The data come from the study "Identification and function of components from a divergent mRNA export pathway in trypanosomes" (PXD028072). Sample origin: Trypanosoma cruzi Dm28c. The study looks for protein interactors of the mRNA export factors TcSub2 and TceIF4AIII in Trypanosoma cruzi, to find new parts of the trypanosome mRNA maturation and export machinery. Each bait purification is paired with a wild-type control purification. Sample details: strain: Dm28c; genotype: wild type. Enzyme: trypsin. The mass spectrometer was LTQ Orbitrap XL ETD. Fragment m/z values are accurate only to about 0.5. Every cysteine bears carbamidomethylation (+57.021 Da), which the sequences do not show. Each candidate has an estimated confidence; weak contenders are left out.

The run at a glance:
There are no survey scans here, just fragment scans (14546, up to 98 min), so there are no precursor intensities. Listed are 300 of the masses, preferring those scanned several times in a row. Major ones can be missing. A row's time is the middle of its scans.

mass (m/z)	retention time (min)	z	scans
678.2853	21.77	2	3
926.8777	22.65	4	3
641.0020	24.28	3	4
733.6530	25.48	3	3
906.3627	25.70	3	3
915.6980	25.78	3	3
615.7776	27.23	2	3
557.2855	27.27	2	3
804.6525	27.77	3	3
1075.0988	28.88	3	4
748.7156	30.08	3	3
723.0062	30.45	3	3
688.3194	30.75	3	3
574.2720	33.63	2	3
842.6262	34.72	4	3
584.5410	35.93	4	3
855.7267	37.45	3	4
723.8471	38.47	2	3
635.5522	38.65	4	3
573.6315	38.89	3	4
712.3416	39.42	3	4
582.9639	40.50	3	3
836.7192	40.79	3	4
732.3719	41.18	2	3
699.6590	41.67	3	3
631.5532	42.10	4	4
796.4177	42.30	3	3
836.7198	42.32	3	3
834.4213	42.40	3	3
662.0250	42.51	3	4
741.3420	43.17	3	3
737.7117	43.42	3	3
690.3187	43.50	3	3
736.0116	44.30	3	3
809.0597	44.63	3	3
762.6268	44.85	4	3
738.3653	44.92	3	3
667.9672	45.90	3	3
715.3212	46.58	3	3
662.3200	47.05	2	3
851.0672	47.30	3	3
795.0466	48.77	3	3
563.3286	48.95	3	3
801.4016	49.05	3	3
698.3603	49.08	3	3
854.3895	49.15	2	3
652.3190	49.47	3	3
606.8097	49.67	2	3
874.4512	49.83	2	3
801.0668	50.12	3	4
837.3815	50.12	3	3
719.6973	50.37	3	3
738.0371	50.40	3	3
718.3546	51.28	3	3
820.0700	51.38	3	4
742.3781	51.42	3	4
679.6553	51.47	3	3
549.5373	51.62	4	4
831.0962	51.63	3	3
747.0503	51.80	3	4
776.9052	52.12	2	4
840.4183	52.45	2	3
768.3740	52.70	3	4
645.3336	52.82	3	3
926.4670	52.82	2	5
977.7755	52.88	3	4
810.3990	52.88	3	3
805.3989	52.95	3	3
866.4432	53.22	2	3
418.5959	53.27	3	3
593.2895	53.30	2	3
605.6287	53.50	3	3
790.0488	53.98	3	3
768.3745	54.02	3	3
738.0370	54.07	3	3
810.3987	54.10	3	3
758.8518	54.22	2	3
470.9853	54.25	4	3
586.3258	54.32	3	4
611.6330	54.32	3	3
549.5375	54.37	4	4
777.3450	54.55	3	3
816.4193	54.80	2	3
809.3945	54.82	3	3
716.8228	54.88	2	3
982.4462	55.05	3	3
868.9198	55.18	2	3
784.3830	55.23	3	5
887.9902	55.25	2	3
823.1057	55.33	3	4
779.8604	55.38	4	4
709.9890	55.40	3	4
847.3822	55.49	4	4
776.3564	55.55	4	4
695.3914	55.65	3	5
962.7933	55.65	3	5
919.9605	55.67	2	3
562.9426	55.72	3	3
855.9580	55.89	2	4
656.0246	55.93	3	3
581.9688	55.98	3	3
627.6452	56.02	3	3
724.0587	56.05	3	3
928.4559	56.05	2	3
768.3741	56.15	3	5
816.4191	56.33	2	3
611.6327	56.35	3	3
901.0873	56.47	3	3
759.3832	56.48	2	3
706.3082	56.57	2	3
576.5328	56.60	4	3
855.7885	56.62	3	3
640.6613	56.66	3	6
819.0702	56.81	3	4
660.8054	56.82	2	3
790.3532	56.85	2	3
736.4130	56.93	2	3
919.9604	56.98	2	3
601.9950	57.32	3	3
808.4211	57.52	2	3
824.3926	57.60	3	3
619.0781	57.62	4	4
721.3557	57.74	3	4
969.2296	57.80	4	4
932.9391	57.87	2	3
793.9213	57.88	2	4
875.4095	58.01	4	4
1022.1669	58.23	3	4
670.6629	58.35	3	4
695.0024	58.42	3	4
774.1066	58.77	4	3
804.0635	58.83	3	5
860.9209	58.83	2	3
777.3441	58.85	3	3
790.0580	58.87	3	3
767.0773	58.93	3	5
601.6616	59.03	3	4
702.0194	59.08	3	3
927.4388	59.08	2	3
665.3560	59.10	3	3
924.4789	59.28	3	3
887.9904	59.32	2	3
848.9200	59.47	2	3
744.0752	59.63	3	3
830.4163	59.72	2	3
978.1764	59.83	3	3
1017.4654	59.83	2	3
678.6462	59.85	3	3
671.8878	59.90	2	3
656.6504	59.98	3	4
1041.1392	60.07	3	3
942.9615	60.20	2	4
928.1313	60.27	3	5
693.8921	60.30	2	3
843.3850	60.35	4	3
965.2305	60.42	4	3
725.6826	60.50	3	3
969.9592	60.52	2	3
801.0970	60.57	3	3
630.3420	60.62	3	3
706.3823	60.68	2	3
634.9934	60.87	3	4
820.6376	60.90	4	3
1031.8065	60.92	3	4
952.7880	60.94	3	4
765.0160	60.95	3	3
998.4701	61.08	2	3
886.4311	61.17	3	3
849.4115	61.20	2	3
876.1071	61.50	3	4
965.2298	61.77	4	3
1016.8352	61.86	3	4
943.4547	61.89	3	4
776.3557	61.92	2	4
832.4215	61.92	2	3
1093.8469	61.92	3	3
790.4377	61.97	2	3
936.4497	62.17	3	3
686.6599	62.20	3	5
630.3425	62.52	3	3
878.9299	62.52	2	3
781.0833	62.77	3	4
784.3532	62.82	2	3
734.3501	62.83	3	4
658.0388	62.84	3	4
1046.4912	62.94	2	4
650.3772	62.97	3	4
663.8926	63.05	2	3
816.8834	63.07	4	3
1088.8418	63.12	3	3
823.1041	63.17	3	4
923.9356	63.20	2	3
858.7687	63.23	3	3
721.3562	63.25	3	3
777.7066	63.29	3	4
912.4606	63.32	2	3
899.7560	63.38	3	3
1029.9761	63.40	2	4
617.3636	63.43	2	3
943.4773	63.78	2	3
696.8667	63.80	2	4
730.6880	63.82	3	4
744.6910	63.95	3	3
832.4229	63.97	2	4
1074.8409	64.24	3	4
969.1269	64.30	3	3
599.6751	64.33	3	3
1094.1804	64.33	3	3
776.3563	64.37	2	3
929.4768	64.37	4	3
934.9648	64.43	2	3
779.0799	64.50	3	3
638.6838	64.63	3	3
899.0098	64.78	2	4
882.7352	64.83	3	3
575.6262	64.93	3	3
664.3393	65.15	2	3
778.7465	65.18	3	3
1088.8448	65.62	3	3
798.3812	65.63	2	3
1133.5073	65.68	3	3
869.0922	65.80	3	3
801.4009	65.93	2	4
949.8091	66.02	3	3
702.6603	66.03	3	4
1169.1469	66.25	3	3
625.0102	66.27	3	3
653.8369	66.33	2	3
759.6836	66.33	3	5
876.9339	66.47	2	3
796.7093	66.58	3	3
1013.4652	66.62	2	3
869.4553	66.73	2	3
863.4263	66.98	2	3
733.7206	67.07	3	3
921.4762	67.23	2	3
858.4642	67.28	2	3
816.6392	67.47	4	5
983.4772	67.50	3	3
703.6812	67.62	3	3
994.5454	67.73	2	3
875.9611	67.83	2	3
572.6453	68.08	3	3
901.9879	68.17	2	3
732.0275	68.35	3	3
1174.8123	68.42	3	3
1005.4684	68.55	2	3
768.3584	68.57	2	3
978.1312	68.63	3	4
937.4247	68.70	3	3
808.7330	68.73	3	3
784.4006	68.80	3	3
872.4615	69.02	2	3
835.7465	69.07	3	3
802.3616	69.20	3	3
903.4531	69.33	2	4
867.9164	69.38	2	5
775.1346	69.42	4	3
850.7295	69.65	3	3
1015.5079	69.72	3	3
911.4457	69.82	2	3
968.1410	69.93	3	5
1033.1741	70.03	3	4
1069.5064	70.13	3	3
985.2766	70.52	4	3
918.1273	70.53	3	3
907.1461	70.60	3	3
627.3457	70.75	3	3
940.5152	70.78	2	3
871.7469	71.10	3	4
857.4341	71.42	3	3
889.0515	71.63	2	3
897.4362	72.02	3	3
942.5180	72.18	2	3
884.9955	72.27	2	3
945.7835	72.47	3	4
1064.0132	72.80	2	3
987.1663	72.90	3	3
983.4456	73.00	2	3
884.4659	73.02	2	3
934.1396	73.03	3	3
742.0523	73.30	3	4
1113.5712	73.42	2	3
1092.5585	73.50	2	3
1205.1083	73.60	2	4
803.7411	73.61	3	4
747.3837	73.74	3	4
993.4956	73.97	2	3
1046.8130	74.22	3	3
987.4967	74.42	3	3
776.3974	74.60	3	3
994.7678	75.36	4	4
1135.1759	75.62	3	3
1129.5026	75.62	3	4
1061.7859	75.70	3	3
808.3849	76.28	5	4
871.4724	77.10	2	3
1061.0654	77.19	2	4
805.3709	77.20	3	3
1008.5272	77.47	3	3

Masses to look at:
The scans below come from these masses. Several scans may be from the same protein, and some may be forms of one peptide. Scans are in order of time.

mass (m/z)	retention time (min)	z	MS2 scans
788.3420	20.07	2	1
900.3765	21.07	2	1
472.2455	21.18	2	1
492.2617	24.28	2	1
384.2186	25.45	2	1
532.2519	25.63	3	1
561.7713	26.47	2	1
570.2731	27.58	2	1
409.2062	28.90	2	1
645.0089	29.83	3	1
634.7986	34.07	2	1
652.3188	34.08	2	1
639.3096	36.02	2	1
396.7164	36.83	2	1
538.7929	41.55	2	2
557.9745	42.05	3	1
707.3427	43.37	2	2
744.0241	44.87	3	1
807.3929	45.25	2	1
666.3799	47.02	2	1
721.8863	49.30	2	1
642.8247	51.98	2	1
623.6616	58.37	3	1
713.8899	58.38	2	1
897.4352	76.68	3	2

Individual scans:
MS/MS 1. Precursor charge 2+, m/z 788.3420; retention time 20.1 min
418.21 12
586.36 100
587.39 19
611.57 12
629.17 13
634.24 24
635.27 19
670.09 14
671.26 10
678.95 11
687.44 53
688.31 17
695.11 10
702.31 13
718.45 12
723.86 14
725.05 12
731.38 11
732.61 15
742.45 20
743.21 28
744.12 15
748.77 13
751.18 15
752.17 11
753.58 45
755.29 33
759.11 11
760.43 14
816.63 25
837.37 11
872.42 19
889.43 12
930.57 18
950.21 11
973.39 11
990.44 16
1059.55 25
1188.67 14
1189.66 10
Proposed sequence: SNGEEENETPAAEAK (very high)
Source protein: RRM domain-containing protein (TCDM_04393, V5BL51)
Fragment matches: 418.21 is y4, 586.36 is y6, 587.39 is y6 isotope, 687.44 is y7, 688.31 is y7 isotope, 742.45 is b7-H2O, 760.43 is b7, 816.63 is y8, 872.42 is b8-NH3, 889.43 is b8, 930.57 is y9, 973.39 is b9-NH3, 990.44 is b9, 1059.55 is y10, 1188.67 is y11, 1189.66 is y11 isotope

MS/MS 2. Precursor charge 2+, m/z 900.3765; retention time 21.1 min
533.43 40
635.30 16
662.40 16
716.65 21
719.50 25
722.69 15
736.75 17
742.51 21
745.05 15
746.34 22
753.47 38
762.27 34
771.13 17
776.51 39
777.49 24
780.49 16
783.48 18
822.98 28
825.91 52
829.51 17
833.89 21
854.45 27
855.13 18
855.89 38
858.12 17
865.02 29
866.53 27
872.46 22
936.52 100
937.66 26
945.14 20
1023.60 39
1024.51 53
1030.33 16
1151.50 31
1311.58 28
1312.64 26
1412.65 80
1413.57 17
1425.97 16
Proposed sequence: MQQTCQSCGGEGTTVR (very high)
Source protein: Putative heat shock protein DNAJ (C4B63_58g135, A0A2V2UZG5)
Fragment matches: 533.43 is y5, 662.40 is y6, 719.50 is y7, 771.13 is y14++, 776.51 is y8, 936.52 is y9, 937.66 is y9 isotope, 1023.60 is y10, 1024.51 is b8, 1151.50 is y11, 1311.58 is y12, 1312.64 is y12 isotope, 1412.65 is y13, 1413.57 is y13 isotope

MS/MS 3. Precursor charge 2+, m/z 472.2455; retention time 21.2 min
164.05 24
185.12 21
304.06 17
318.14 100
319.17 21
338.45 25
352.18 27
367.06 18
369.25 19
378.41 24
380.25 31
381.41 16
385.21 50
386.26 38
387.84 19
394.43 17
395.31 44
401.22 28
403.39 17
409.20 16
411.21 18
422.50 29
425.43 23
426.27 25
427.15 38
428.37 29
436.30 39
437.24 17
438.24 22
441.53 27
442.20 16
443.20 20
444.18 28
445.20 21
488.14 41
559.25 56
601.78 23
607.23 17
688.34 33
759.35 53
Proposed sequence: ALAEASPER (very high)
Source protein: fumarate reductase (NADH) (ECC02_005361, A0A7J6Y4P8)
Fragment matches: 185.12 is b2, 304.06 is y2, 380.25 is y7++, 385.21 is b4, 401.22 is y3, 438.24 is b5-H2O, 488.14 is y4, 559.25 is y5, 688.34 is y6, 759.35 is y7

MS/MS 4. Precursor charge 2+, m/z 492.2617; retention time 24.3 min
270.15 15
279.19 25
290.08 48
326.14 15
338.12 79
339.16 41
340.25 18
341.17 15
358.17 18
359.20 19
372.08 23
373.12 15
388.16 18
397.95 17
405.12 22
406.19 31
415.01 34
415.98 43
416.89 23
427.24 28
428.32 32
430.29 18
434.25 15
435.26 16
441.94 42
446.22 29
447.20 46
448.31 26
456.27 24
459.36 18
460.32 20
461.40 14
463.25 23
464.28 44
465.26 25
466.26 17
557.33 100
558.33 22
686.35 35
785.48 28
Proposed sequence: TPVEPVEGR (very high)
Source protein: Uncharacterized protein (TCDM_05685, V5DEH0)
Fragment matches: 270.15 is a3 or y5-H2O++, 279.19 is y5++, 427.24 is b4, 441.94 is y8++, 460.32 is y4, 557.33 is y5, 558.33 is y5 isotope, 686.35 is y6, 785.48 is y7

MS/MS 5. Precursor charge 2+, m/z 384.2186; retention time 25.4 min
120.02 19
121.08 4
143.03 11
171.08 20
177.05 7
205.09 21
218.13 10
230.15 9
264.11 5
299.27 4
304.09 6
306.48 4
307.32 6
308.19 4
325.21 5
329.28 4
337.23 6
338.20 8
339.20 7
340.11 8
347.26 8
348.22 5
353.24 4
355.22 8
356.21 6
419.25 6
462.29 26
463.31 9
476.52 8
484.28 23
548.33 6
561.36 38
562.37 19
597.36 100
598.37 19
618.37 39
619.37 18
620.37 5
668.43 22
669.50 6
Proposed sequence: VALSSYK (high)
Source protein: thioredoxin-dependent peroxiredoxin (C4B63_26g253, A0A2V2VDK4)
Fragment matches: 143.03 is a2, 171.08 is b2, 299.27 is y5++, 353.24 is b4-H2O, 484.28 is y4, 597.36 is y5, 598.37 is y5 isotope, 668.43 is y6, 669.50 is y6 isotope

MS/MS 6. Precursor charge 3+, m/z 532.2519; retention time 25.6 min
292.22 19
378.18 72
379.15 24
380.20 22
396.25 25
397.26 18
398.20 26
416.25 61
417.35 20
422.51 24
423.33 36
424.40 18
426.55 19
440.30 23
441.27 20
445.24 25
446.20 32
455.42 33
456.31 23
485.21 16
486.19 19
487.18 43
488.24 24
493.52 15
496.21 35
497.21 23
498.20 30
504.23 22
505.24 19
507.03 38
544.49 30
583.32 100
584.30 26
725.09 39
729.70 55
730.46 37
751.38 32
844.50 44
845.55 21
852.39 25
Proposed sequence: HGEVCPANWKPGDK (very high)
Source protein: thioredoxin-dependent peroxiredoxin (C4B63_26g253, A0A2V2VDK4)
Fragment matches: 292.22 is b5++, 416.25 is y4, 417.35 is y4 isotope, 426.55 is b11+++, 507.03 is y9++, 544.49 is y5, 583.32 is b5, 584.30 is b5 isotope, 725.09 is b13++, 729.70 is y13++, 730.46 is y6, 751.38 is b7, 844.50 is y7, 845.55 is y7 isotope

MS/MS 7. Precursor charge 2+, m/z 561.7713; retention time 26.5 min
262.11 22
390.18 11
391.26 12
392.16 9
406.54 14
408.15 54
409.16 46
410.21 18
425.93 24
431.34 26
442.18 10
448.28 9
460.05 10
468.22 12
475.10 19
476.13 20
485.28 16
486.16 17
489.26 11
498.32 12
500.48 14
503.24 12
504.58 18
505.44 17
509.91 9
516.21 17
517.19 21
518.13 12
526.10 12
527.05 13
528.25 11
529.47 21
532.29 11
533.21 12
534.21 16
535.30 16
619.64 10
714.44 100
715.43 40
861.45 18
Proposed sequence: NFM[Oxidation]PQTVNR (very high)
Source protein: Uncharacterized protein (TCDM_00495, V5BBT3)
Fragment matches: 262.11 is b2, 391.26 is b3-H2O, 431.34 is y7++, 489.26 is y4, 714.44 is y6, 715.43 is y6 isotope, 861.45 is y7

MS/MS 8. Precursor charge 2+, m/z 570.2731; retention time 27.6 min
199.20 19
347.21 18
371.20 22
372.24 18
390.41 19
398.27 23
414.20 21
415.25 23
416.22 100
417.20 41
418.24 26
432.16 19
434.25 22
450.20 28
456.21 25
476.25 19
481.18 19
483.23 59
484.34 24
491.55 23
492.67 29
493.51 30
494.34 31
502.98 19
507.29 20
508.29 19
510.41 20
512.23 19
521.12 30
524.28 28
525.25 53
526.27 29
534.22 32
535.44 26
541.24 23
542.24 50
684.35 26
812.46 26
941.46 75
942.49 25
Proposed sequence: VVEQYMENK (very high)
Source protein: Plasma membrane ATPase (C4B63_116g4, A0A2V2UQE4)
Fragment matches: 199.20 is b2, 390.41 is y3, 456.21 is b4, 521.12 is y4 or y8++, 684.35 is y5, 812.46 is y6, 941.46 is y7, 942.49 is y7 isotope

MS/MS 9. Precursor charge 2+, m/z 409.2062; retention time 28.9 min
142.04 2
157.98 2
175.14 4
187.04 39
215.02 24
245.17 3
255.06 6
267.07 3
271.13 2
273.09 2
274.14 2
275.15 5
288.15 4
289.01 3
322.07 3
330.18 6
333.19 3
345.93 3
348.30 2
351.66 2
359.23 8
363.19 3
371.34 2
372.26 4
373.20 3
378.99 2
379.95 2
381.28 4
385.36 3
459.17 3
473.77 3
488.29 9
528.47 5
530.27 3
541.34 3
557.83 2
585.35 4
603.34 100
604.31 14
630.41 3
Proposed sequence: DVDEALR (very high)
Source protein: thioredoxin-dependent peroxiredoxin (C4B63_26g253, A0A2V2VDK4)
Fragment matches: 175.14 is y1, 187.04 is a2, 215.02 is b2, 288.15 is y2, 330.18 is b3, 359.23 is y3, 459.17 is b4, 488.29 is y4, 530.27 is b5, 585.35 is y5-H2O, 603.34 is y5, 604.31 is y5 isotope

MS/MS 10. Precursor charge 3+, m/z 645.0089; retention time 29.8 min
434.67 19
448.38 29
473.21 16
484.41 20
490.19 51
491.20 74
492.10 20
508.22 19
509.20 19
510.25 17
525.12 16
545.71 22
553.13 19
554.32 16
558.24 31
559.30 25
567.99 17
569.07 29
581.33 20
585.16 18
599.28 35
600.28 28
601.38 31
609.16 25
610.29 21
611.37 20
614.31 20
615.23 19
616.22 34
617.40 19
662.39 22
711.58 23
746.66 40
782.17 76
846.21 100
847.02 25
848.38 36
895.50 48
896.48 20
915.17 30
Proposed sequence: NQQAAAAAAAVAPPAEPEKK (high)
Source protein: Eukaryotic translation initiation factor 5 (TCDM_04053, V5DIM8)
Fragment matches: 434.67 is b10++, 448.38 is y8++, 569.07 is y11++, 746.66 is y16++, 782.17 is y17++, 846.21 is y18++, 895.50 is y8, 896.48 is y8 isotope

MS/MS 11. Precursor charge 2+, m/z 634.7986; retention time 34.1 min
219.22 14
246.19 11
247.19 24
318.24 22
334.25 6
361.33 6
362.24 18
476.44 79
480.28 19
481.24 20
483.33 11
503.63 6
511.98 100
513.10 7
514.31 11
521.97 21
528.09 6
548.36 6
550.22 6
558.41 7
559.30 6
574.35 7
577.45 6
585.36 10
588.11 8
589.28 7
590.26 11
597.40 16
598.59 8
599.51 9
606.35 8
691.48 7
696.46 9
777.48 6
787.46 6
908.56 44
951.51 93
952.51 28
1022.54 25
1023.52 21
Proposed sequence: VFAPYNSEDAR (very high)
Source protein: Pyruvate dehydrogenase E1 component subunit beta (TCDM_03948, V5DIT8)
Fragment matches: 219.22 is a2, 246.19 is y2, 247.19 is b2, 318.24 is b3, 361.33 is y3, 476.44 is y8++, 511.98 is y9++, 577.45 is y5, 585.36 is y10++, 691.48 is y6, 908.56 is b8, 951.51 is y8, 952.51 is y8 isotope, 1022.54 is y9, 1023.52 is b9

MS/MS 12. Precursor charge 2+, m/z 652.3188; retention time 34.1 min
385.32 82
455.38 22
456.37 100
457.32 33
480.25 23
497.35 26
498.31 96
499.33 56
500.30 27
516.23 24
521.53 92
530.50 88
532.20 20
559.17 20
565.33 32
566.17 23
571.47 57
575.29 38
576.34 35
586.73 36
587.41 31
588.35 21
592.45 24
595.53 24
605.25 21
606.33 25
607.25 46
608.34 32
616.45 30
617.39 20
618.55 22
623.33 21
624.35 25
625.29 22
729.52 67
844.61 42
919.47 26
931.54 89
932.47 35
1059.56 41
Proposed sequence: MLQSDSADAPLR (very high)
Source protein: Uncharacterized protein (TCDM_00495, V5BBT3)
Fragment matches: 385.32 is y3, 456.37 is y4, 457.32 is y4 isotope, 530.50 is y10++, 571.47 is y5, 575.29 is b5, 624.35 is y6-H2O, 729.52 is y7, 844.61 is y8, 919.47 is b9, 931.54 is y9, 932.47 is y9 isotope, 1059.56 is y10

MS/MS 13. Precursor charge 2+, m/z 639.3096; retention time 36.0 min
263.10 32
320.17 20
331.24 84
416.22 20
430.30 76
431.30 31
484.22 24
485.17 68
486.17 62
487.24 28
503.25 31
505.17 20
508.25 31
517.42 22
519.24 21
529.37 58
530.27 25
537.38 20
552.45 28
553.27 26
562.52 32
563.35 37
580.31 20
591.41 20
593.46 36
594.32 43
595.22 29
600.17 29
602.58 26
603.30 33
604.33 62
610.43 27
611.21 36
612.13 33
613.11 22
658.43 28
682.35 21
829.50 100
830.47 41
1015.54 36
Proposed sequence: FDGEGNEVVGVR (very high)
Source protein: Putative heat shock protein DNAJ (C4B63_58g135, A0A2V2UZG5)
Fragment matches: 263.10 is b2, 320.17 is b3, 331.24 is y3, 430.30 is y4, 431.30 is y4 isotope, 508.25 is y10++, 529.37 is y5, 530.27 is y5 isotope, 658.43 is y6, 829.50 is y8, 830.47 is y8 isotope, 1015.54 is y10

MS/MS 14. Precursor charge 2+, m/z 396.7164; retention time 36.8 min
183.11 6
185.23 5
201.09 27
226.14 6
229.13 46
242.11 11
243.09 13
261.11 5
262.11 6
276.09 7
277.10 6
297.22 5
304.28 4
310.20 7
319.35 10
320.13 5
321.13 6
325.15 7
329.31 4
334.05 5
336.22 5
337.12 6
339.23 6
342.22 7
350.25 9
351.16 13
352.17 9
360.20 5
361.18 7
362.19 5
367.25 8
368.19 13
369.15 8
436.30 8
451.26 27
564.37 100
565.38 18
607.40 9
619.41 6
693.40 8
Proposed sequence: unidentified

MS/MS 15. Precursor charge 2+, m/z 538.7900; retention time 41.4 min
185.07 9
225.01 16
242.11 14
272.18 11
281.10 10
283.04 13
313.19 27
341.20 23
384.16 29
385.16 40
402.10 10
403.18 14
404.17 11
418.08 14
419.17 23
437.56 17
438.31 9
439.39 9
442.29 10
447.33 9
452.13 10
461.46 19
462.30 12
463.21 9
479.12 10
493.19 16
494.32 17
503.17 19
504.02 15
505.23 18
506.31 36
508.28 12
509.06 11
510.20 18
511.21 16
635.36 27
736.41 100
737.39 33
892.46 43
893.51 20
Proposed sequence: ALGVTESFPR (very high)
Source protein: Putative heat shock protein DNAJ (C4B63_58g135, A0A2V2UZG5)
Fragment matches: 185.07 is b2, 242.11 is b3, 272.18 is y2, 313.19 is a4, 341.20 is b4, 419.17 is y3, 442.29 is b5, 506.31 is y4, 635.36 is y5, 736.41 is y6, 737.39 is y6 isotope, 892.46 is y8, 893.51 is y8 isotope

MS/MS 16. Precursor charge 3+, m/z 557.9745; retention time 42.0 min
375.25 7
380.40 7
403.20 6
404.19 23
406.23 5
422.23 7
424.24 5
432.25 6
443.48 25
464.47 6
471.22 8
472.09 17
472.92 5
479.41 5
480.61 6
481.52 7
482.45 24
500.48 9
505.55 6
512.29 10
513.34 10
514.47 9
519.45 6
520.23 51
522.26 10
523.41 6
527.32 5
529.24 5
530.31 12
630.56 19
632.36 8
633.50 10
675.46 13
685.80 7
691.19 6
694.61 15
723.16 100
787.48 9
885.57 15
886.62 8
Proposed sequence: GGLGQM[Oxidation]NIPILADKTK (high)
Source protein: thioredoxin-dependent peroxiredoxin (C4B63_26g253, A0A2V2VDK4)
Fragment matches: 443.48 is y8++, 482.45 is y13+++, 520.23 is y14+++, 630.56 is y11++, 675.46 is y6, 694.61 is y12++, 723.16 is y13++, 787.48 is b8, 885.57 is y8, 886.62 is y8 isotope

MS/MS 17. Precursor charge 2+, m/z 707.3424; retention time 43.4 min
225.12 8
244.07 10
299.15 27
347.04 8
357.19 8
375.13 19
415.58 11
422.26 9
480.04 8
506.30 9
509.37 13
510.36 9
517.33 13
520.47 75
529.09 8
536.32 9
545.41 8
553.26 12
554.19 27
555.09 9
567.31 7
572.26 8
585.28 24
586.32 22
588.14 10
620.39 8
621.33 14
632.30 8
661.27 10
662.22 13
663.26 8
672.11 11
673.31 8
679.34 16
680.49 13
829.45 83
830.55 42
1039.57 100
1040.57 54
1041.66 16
Proposed sequence: GEGMPLPNTGGLDR (high)
Source protein: Putative heat shock protein DNAJ (C4B63_58g135, A0A2V2UZG5)
Fragment matches: 244.07 is b3, 357.19 is b4-H2O, 375.13 is b4, 517.33 is y5, 520.47 is y10++, 567.31 is b6-H2O, 585.28 is b6, 829.45 is y8, 830.55 is y8 isotope, 1039.57 is y10, 1040.57 is y10 isotope

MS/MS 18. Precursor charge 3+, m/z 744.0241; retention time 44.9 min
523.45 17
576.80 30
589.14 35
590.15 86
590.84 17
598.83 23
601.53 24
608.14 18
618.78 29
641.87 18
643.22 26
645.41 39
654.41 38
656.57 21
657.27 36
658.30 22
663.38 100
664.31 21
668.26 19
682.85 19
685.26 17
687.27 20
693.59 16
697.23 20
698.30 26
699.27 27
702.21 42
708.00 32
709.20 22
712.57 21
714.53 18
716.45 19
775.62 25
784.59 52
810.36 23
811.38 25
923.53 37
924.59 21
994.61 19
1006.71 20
Proposed sequence: LNHPAPDFNETALM[Oxidation]PNGTFK (high)
Source protein: thioredoxin-dependent peroxiredoxin (C4B63_26g253, A0A2V2VDK4)
Fragment matches: 618.78 is b11++, 654.41 is b12++, 663.38 is y6, 664.31 is y6 isotope, 784.59 is b14++, 810.36 is y7, 923.53 is y8, 924.59 is y8 isotope, 994.61 is y9

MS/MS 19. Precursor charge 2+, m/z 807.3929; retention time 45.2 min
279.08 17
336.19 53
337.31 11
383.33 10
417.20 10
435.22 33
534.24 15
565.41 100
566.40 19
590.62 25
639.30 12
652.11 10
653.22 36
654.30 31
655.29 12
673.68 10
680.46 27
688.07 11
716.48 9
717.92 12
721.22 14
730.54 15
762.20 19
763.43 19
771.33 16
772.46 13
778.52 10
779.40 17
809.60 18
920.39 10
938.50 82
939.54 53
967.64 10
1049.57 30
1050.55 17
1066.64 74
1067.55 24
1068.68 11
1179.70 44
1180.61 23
Proposed sequence: [Formyl]-SYGVLKEEDGVAYR (moderate)
Source protein: thioredoxin-dependent peroxiredoxin (C4B63_26g253, A0A2V2VDK4), if the peptide is right
Fragment matches: 279.08 is b2, 336.19 is b3, 417.20 is b4-H2O, 435.22 is b4, 565.41 is y5, 566.40 is y5 isotope, 590.62 is y10++, 680.46 is y6, 809.60 is y7, 938.50 is y8, 939.54 is y8 isotope, 1049.57 is b9, 1050.55 is b9 isotope, 1066.64 is y9, 1067.55 is y9 isotope, 1179.70 is y10, 1180.61 is y10 isotope

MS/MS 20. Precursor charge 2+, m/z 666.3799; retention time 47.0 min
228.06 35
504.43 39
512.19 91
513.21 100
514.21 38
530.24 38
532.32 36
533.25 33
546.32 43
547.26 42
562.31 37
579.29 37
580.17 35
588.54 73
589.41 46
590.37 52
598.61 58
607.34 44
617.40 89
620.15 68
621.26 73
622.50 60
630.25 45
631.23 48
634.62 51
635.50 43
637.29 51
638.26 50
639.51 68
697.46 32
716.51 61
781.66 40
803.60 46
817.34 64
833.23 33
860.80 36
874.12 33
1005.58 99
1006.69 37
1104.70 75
Proposed sequence: NIVTTSVIETVR (very high)
Source protein: Eukaryotic translation initiation factor 3 subunit 8 (TCDM_05994, V5DDW8)
Fragment matches: 228.06 is b2, 504.43 is y4, 617.40 is y5, 697.46 is b7-H2O, 716.51 is y6, 803.60 is y7, 1005.58 is y9, 1006.69 is y9 isotope, 1104.70 is y10

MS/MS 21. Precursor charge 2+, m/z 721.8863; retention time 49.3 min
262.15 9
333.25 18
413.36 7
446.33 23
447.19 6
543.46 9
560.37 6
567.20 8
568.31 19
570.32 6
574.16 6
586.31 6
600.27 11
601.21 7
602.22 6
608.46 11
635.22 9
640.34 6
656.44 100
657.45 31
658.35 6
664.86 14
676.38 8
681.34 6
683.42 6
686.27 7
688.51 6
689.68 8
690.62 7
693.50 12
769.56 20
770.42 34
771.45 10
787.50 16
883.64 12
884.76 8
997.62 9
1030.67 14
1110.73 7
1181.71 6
Relative to scan 16, the neutral mass is about 229.14 Da lighter. Shared peaks include that scan's b8. Moved by the same mass, divided by the ion's charge: that scan's y6 to 446.33 (y4 here), y8 to 656.44 (y6 here), y13++ to 608.46 (y11++ here).
Proposed sequence: GGLGQM[Oxidation]NIPILADK (very high)
Source protein: thioredoxin-dependent peroxiredoxin (C4B63_26g253, A0A2V2VDK4)
Fragment matches: 262.15 is y2, 333.25 is y3, 413.36 is b5, 446.33 is y4, 447.19 is y4 isotope, 560.37 is b6, 608.46 is y11++, 656.44 is y6, 657.45 is y6 isotope, 664.86 is y12++, 693.50 is y13++, 769.56 is y7, 770.42 is b8-NH3, 771.45 is b8-NH3 isotope, 787.50 is b8, 883.64 is y8, 884.76 is y8 isotope, 997.62 is b10, 1030.67 is y9, 1110.73 is b11, 1181.71 is b12

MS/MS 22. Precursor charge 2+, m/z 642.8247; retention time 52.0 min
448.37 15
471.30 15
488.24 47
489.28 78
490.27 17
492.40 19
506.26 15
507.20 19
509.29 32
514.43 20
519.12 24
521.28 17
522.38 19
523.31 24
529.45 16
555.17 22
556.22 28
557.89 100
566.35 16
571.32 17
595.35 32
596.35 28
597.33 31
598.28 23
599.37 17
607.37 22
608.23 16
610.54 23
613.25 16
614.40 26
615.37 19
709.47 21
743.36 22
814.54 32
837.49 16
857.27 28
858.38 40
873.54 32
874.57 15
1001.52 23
Proposed sequence: AVIQDYFICR (very high)
Source protein: Uncharacterized protein (TCDM_03061, V5BPN5)
Fragment matches: 448.37 is y3, 509.29 is b5-H2O, 557.89 is y8++, 595.35 is y4, 607.37 is y9++, 837.49 is b7, 873.54 is y6, 874.57 is y6 isotope, 1001.52 is y7

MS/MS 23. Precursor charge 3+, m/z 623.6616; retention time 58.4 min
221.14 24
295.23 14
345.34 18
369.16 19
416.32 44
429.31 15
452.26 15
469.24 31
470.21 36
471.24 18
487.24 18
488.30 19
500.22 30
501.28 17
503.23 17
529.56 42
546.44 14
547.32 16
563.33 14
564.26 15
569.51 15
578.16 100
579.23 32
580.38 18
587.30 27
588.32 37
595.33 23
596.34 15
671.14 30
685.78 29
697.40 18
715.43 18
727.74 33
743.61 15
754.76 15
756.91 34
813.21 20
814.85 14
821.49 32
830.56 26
Proposed sequence: DLEAASQPQVSDVLAVAR (very high)
Source protein: Pyruvate dehydrogenase E1 component subunit beta (TCDM_03948, V5DIT8)
Fragment matches: 345.34 is y3, 416.32 is y4, 429.31 is b4, 500.22 is b5, 529.56 is y10++, 578.16 is y11++, 587.30 is b6, 671.14 is b13++, 685.78 is y13++, 697.40 is b7-H2O, 715.43 is b7, 727.74 is b14++, 743.61 is y7, 756.91 is y15++, 830.56 is y8

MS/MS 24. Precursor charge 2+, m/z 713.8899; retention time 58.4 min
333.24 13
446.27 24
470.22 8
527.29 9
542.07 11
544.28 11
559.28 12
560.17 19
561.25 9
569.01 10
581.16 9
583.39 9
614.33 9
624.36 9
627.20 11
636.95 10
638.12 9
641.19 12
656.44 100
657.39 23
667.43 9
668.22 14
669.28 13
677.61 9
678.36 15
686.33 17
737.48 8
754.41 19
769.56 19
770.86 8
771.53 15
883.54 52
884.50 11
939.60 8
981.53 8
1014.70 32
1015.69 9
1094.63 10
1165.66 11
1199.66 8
Against scan 21, the neutral mass is about 15.99 Da lighter. Shared peaks include scan 21's y3, y4, y6, y7 and y8. Shifted by that mass: that scan's b6 to 544.28, b8 to 771.53, b10 to 981.53, b11 to 1094.63, b12 to 1165.66.
Proposed sequence: GGLGQMNIPILADK (very high)
Source protein: thioredoxin-dependent peroxiredoxin (C4B63_26g253, A0A2V2VDK4)
Fragment matches: 333.24 is y3, 446.27 is y4, 527.29 is b6-NH3, 544.28 is b6, 559.28 is y5, 656.44 is y6, 657.39 is y6 isotope, 754.41 is b8-NH3, 769.56 is y7, 771.53 is b8, 883.54 is y8, 884.50 is y8 isotope, 981.53 is b10, 1014.70 is y9, 1015.69 is y9 isotope, 1094.63 is b11, 1165.66 is b12, 1199.66 is y11

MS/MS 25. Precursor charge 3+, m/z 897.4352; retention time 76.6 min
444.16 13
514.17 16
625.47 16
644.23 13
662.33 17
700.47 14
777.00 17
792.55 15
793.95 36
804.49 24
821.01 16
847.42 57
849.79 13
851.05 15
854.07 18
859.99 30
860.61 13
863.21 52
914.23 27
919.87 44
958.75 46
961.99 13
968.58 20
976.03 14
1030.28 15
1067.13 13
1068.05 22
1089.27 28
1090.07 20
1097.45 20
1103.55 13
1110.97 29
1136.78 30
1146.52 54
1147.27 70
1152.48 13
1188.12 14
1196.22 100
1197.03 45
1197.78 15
Proposed sequence: not identified

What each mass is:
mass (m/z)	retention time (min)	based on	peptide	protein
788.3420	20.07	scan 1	SNGEEENETPAAEAK	RRM domain-containing protein (V5BL51)
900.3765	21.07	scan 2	MQQTCQSCGGEGTTVR	Putative heat shock protein DNAJ (A0A2V2UZG5)
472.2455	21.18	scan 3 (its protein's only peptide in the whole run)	ALAEASPER	fumarate reductase (NADH) (A0A7J6Y4P8) (rests on one peptide)
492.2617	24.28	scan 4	TPVEPVEGR	Uncharacterized protein (V5DEH0)
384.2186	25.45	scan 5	VALSSYK	thioredoxin-dependent peroxiredoxin (A0A2V2VDK4)
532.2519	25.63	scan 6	HGEVCPANWKPGDK	thioredoxin-dependent peroxiredoxin (A0A2V2VDK4)
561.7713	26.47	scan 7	NFM[Oxidation]PQTVNR	Uncharacterized protein (V5BBT3)
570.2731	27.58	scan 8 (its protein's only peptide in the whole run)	VVEQYMENK	Plasma membrane ATPase (A0A2V2UQE4) (rests on one peptide)
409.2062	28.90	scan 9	DVDEALR	thioredoxin-dependent peroxiredoxin (A0A2V2VDK4)
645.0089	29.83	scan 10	NQQAAAAAAAVAPPAEPEKK	Eukaryotic translation initiation factor 5 (V5DIM8)
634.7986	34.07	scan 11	VFAPYNSEDAR	Pyruvate dehydrogenase E1 component subunit beta (V5DIT8)
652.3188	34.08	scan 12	MLQSDSADAPLR	Uncharacterized protein (V5BBT3)
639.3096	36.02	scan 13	FDGEGNEVVGVR	Putative heat shock protein DNAJ (A0A2V2UZG5)
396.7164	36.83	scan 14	unlabelled	-
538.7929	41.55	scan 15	ALGVTESFPR	Putative heat shock protein DNAJ (A0A2V2UZG5)
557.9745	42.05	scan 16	GGLGQM[Oxidation]NIPILADKTK	thioredoxin-dependent peroxiredoxin (A0A2V2VDK4)
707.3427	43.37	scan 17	GEGMPLPNTGGLDR	Putative heat shock protein DNAJ (A0A2V2UZG5)
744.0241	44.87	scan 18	LNHPAPDFNETALM[Oxidation]PNGTFK	thioredoxin-dependent peroxiredoxin (A0A2V2VDK4)
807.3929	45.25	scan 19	[Formyl]-SYGVLKEEDGVAYR (uncertain)	thioredoxin-dependent peroxiredoxin (A0A2V2VDK4), if the peptide is right
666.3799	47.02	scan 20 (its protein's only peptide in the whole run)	NIVTTSVIETVR	Eukaryotic translation initiation factor 3 subunit 8 (V5DDW8) (rests on one peptide)
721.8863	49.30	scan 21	GGLGQM[Oxidation]NIPILADK	thioredoxin-dependent peroxiredoxin (A0A2V2VDK4)
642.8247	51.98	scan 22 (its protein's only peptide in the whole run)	AVIQDYFICR	Uncharacterized protein (V5BPN5) (rests on one peptide)
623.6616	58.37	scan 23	DLEAASQPQVSDVLAVAR	Pyruvate dehydrogenase E1 component subunit beta (V5DIT8)
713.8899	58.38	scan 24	GGLGQMNIPILADK	thioredoxin-dependent peroxiredoxin (A0A2V2VDK4)
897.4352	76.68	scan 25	unlabelled	-

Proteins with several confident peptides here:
- Scans 2, 13, 15 and 17: 4 peptides of Putative heat shock protein DNAJ (C4B63_58g135, A0A2V2UZG5). These scans cover residues 177-192, 228-239, 310-323 and 349-358 of its 421 residues.
- Scans 5, 6, 9, 16, 18, 21 and 24: 6 peptides of thioredoxin-dependent peroxiredoxin (C4B63_26g253, A0A2V2VDK4). These scans cover residues 8-27, 29-35, 95-110, 152-158 and 169-182 of its 199 residues. Scan 19 may belong here too.
- Scans 7 and 12: 2 peptides of Uncharacterized protein (TCDM_00495, V5BBT3). These scans cover residues 298-318 of its 337 residues.
- Scans 11 and 23: 2 peptides of Pyruvate dehydrogenase E1 component subunit beta (TCDM_03948, V5DIT8). These scans cover residues 163-173 and 326-343 of its 347 residues.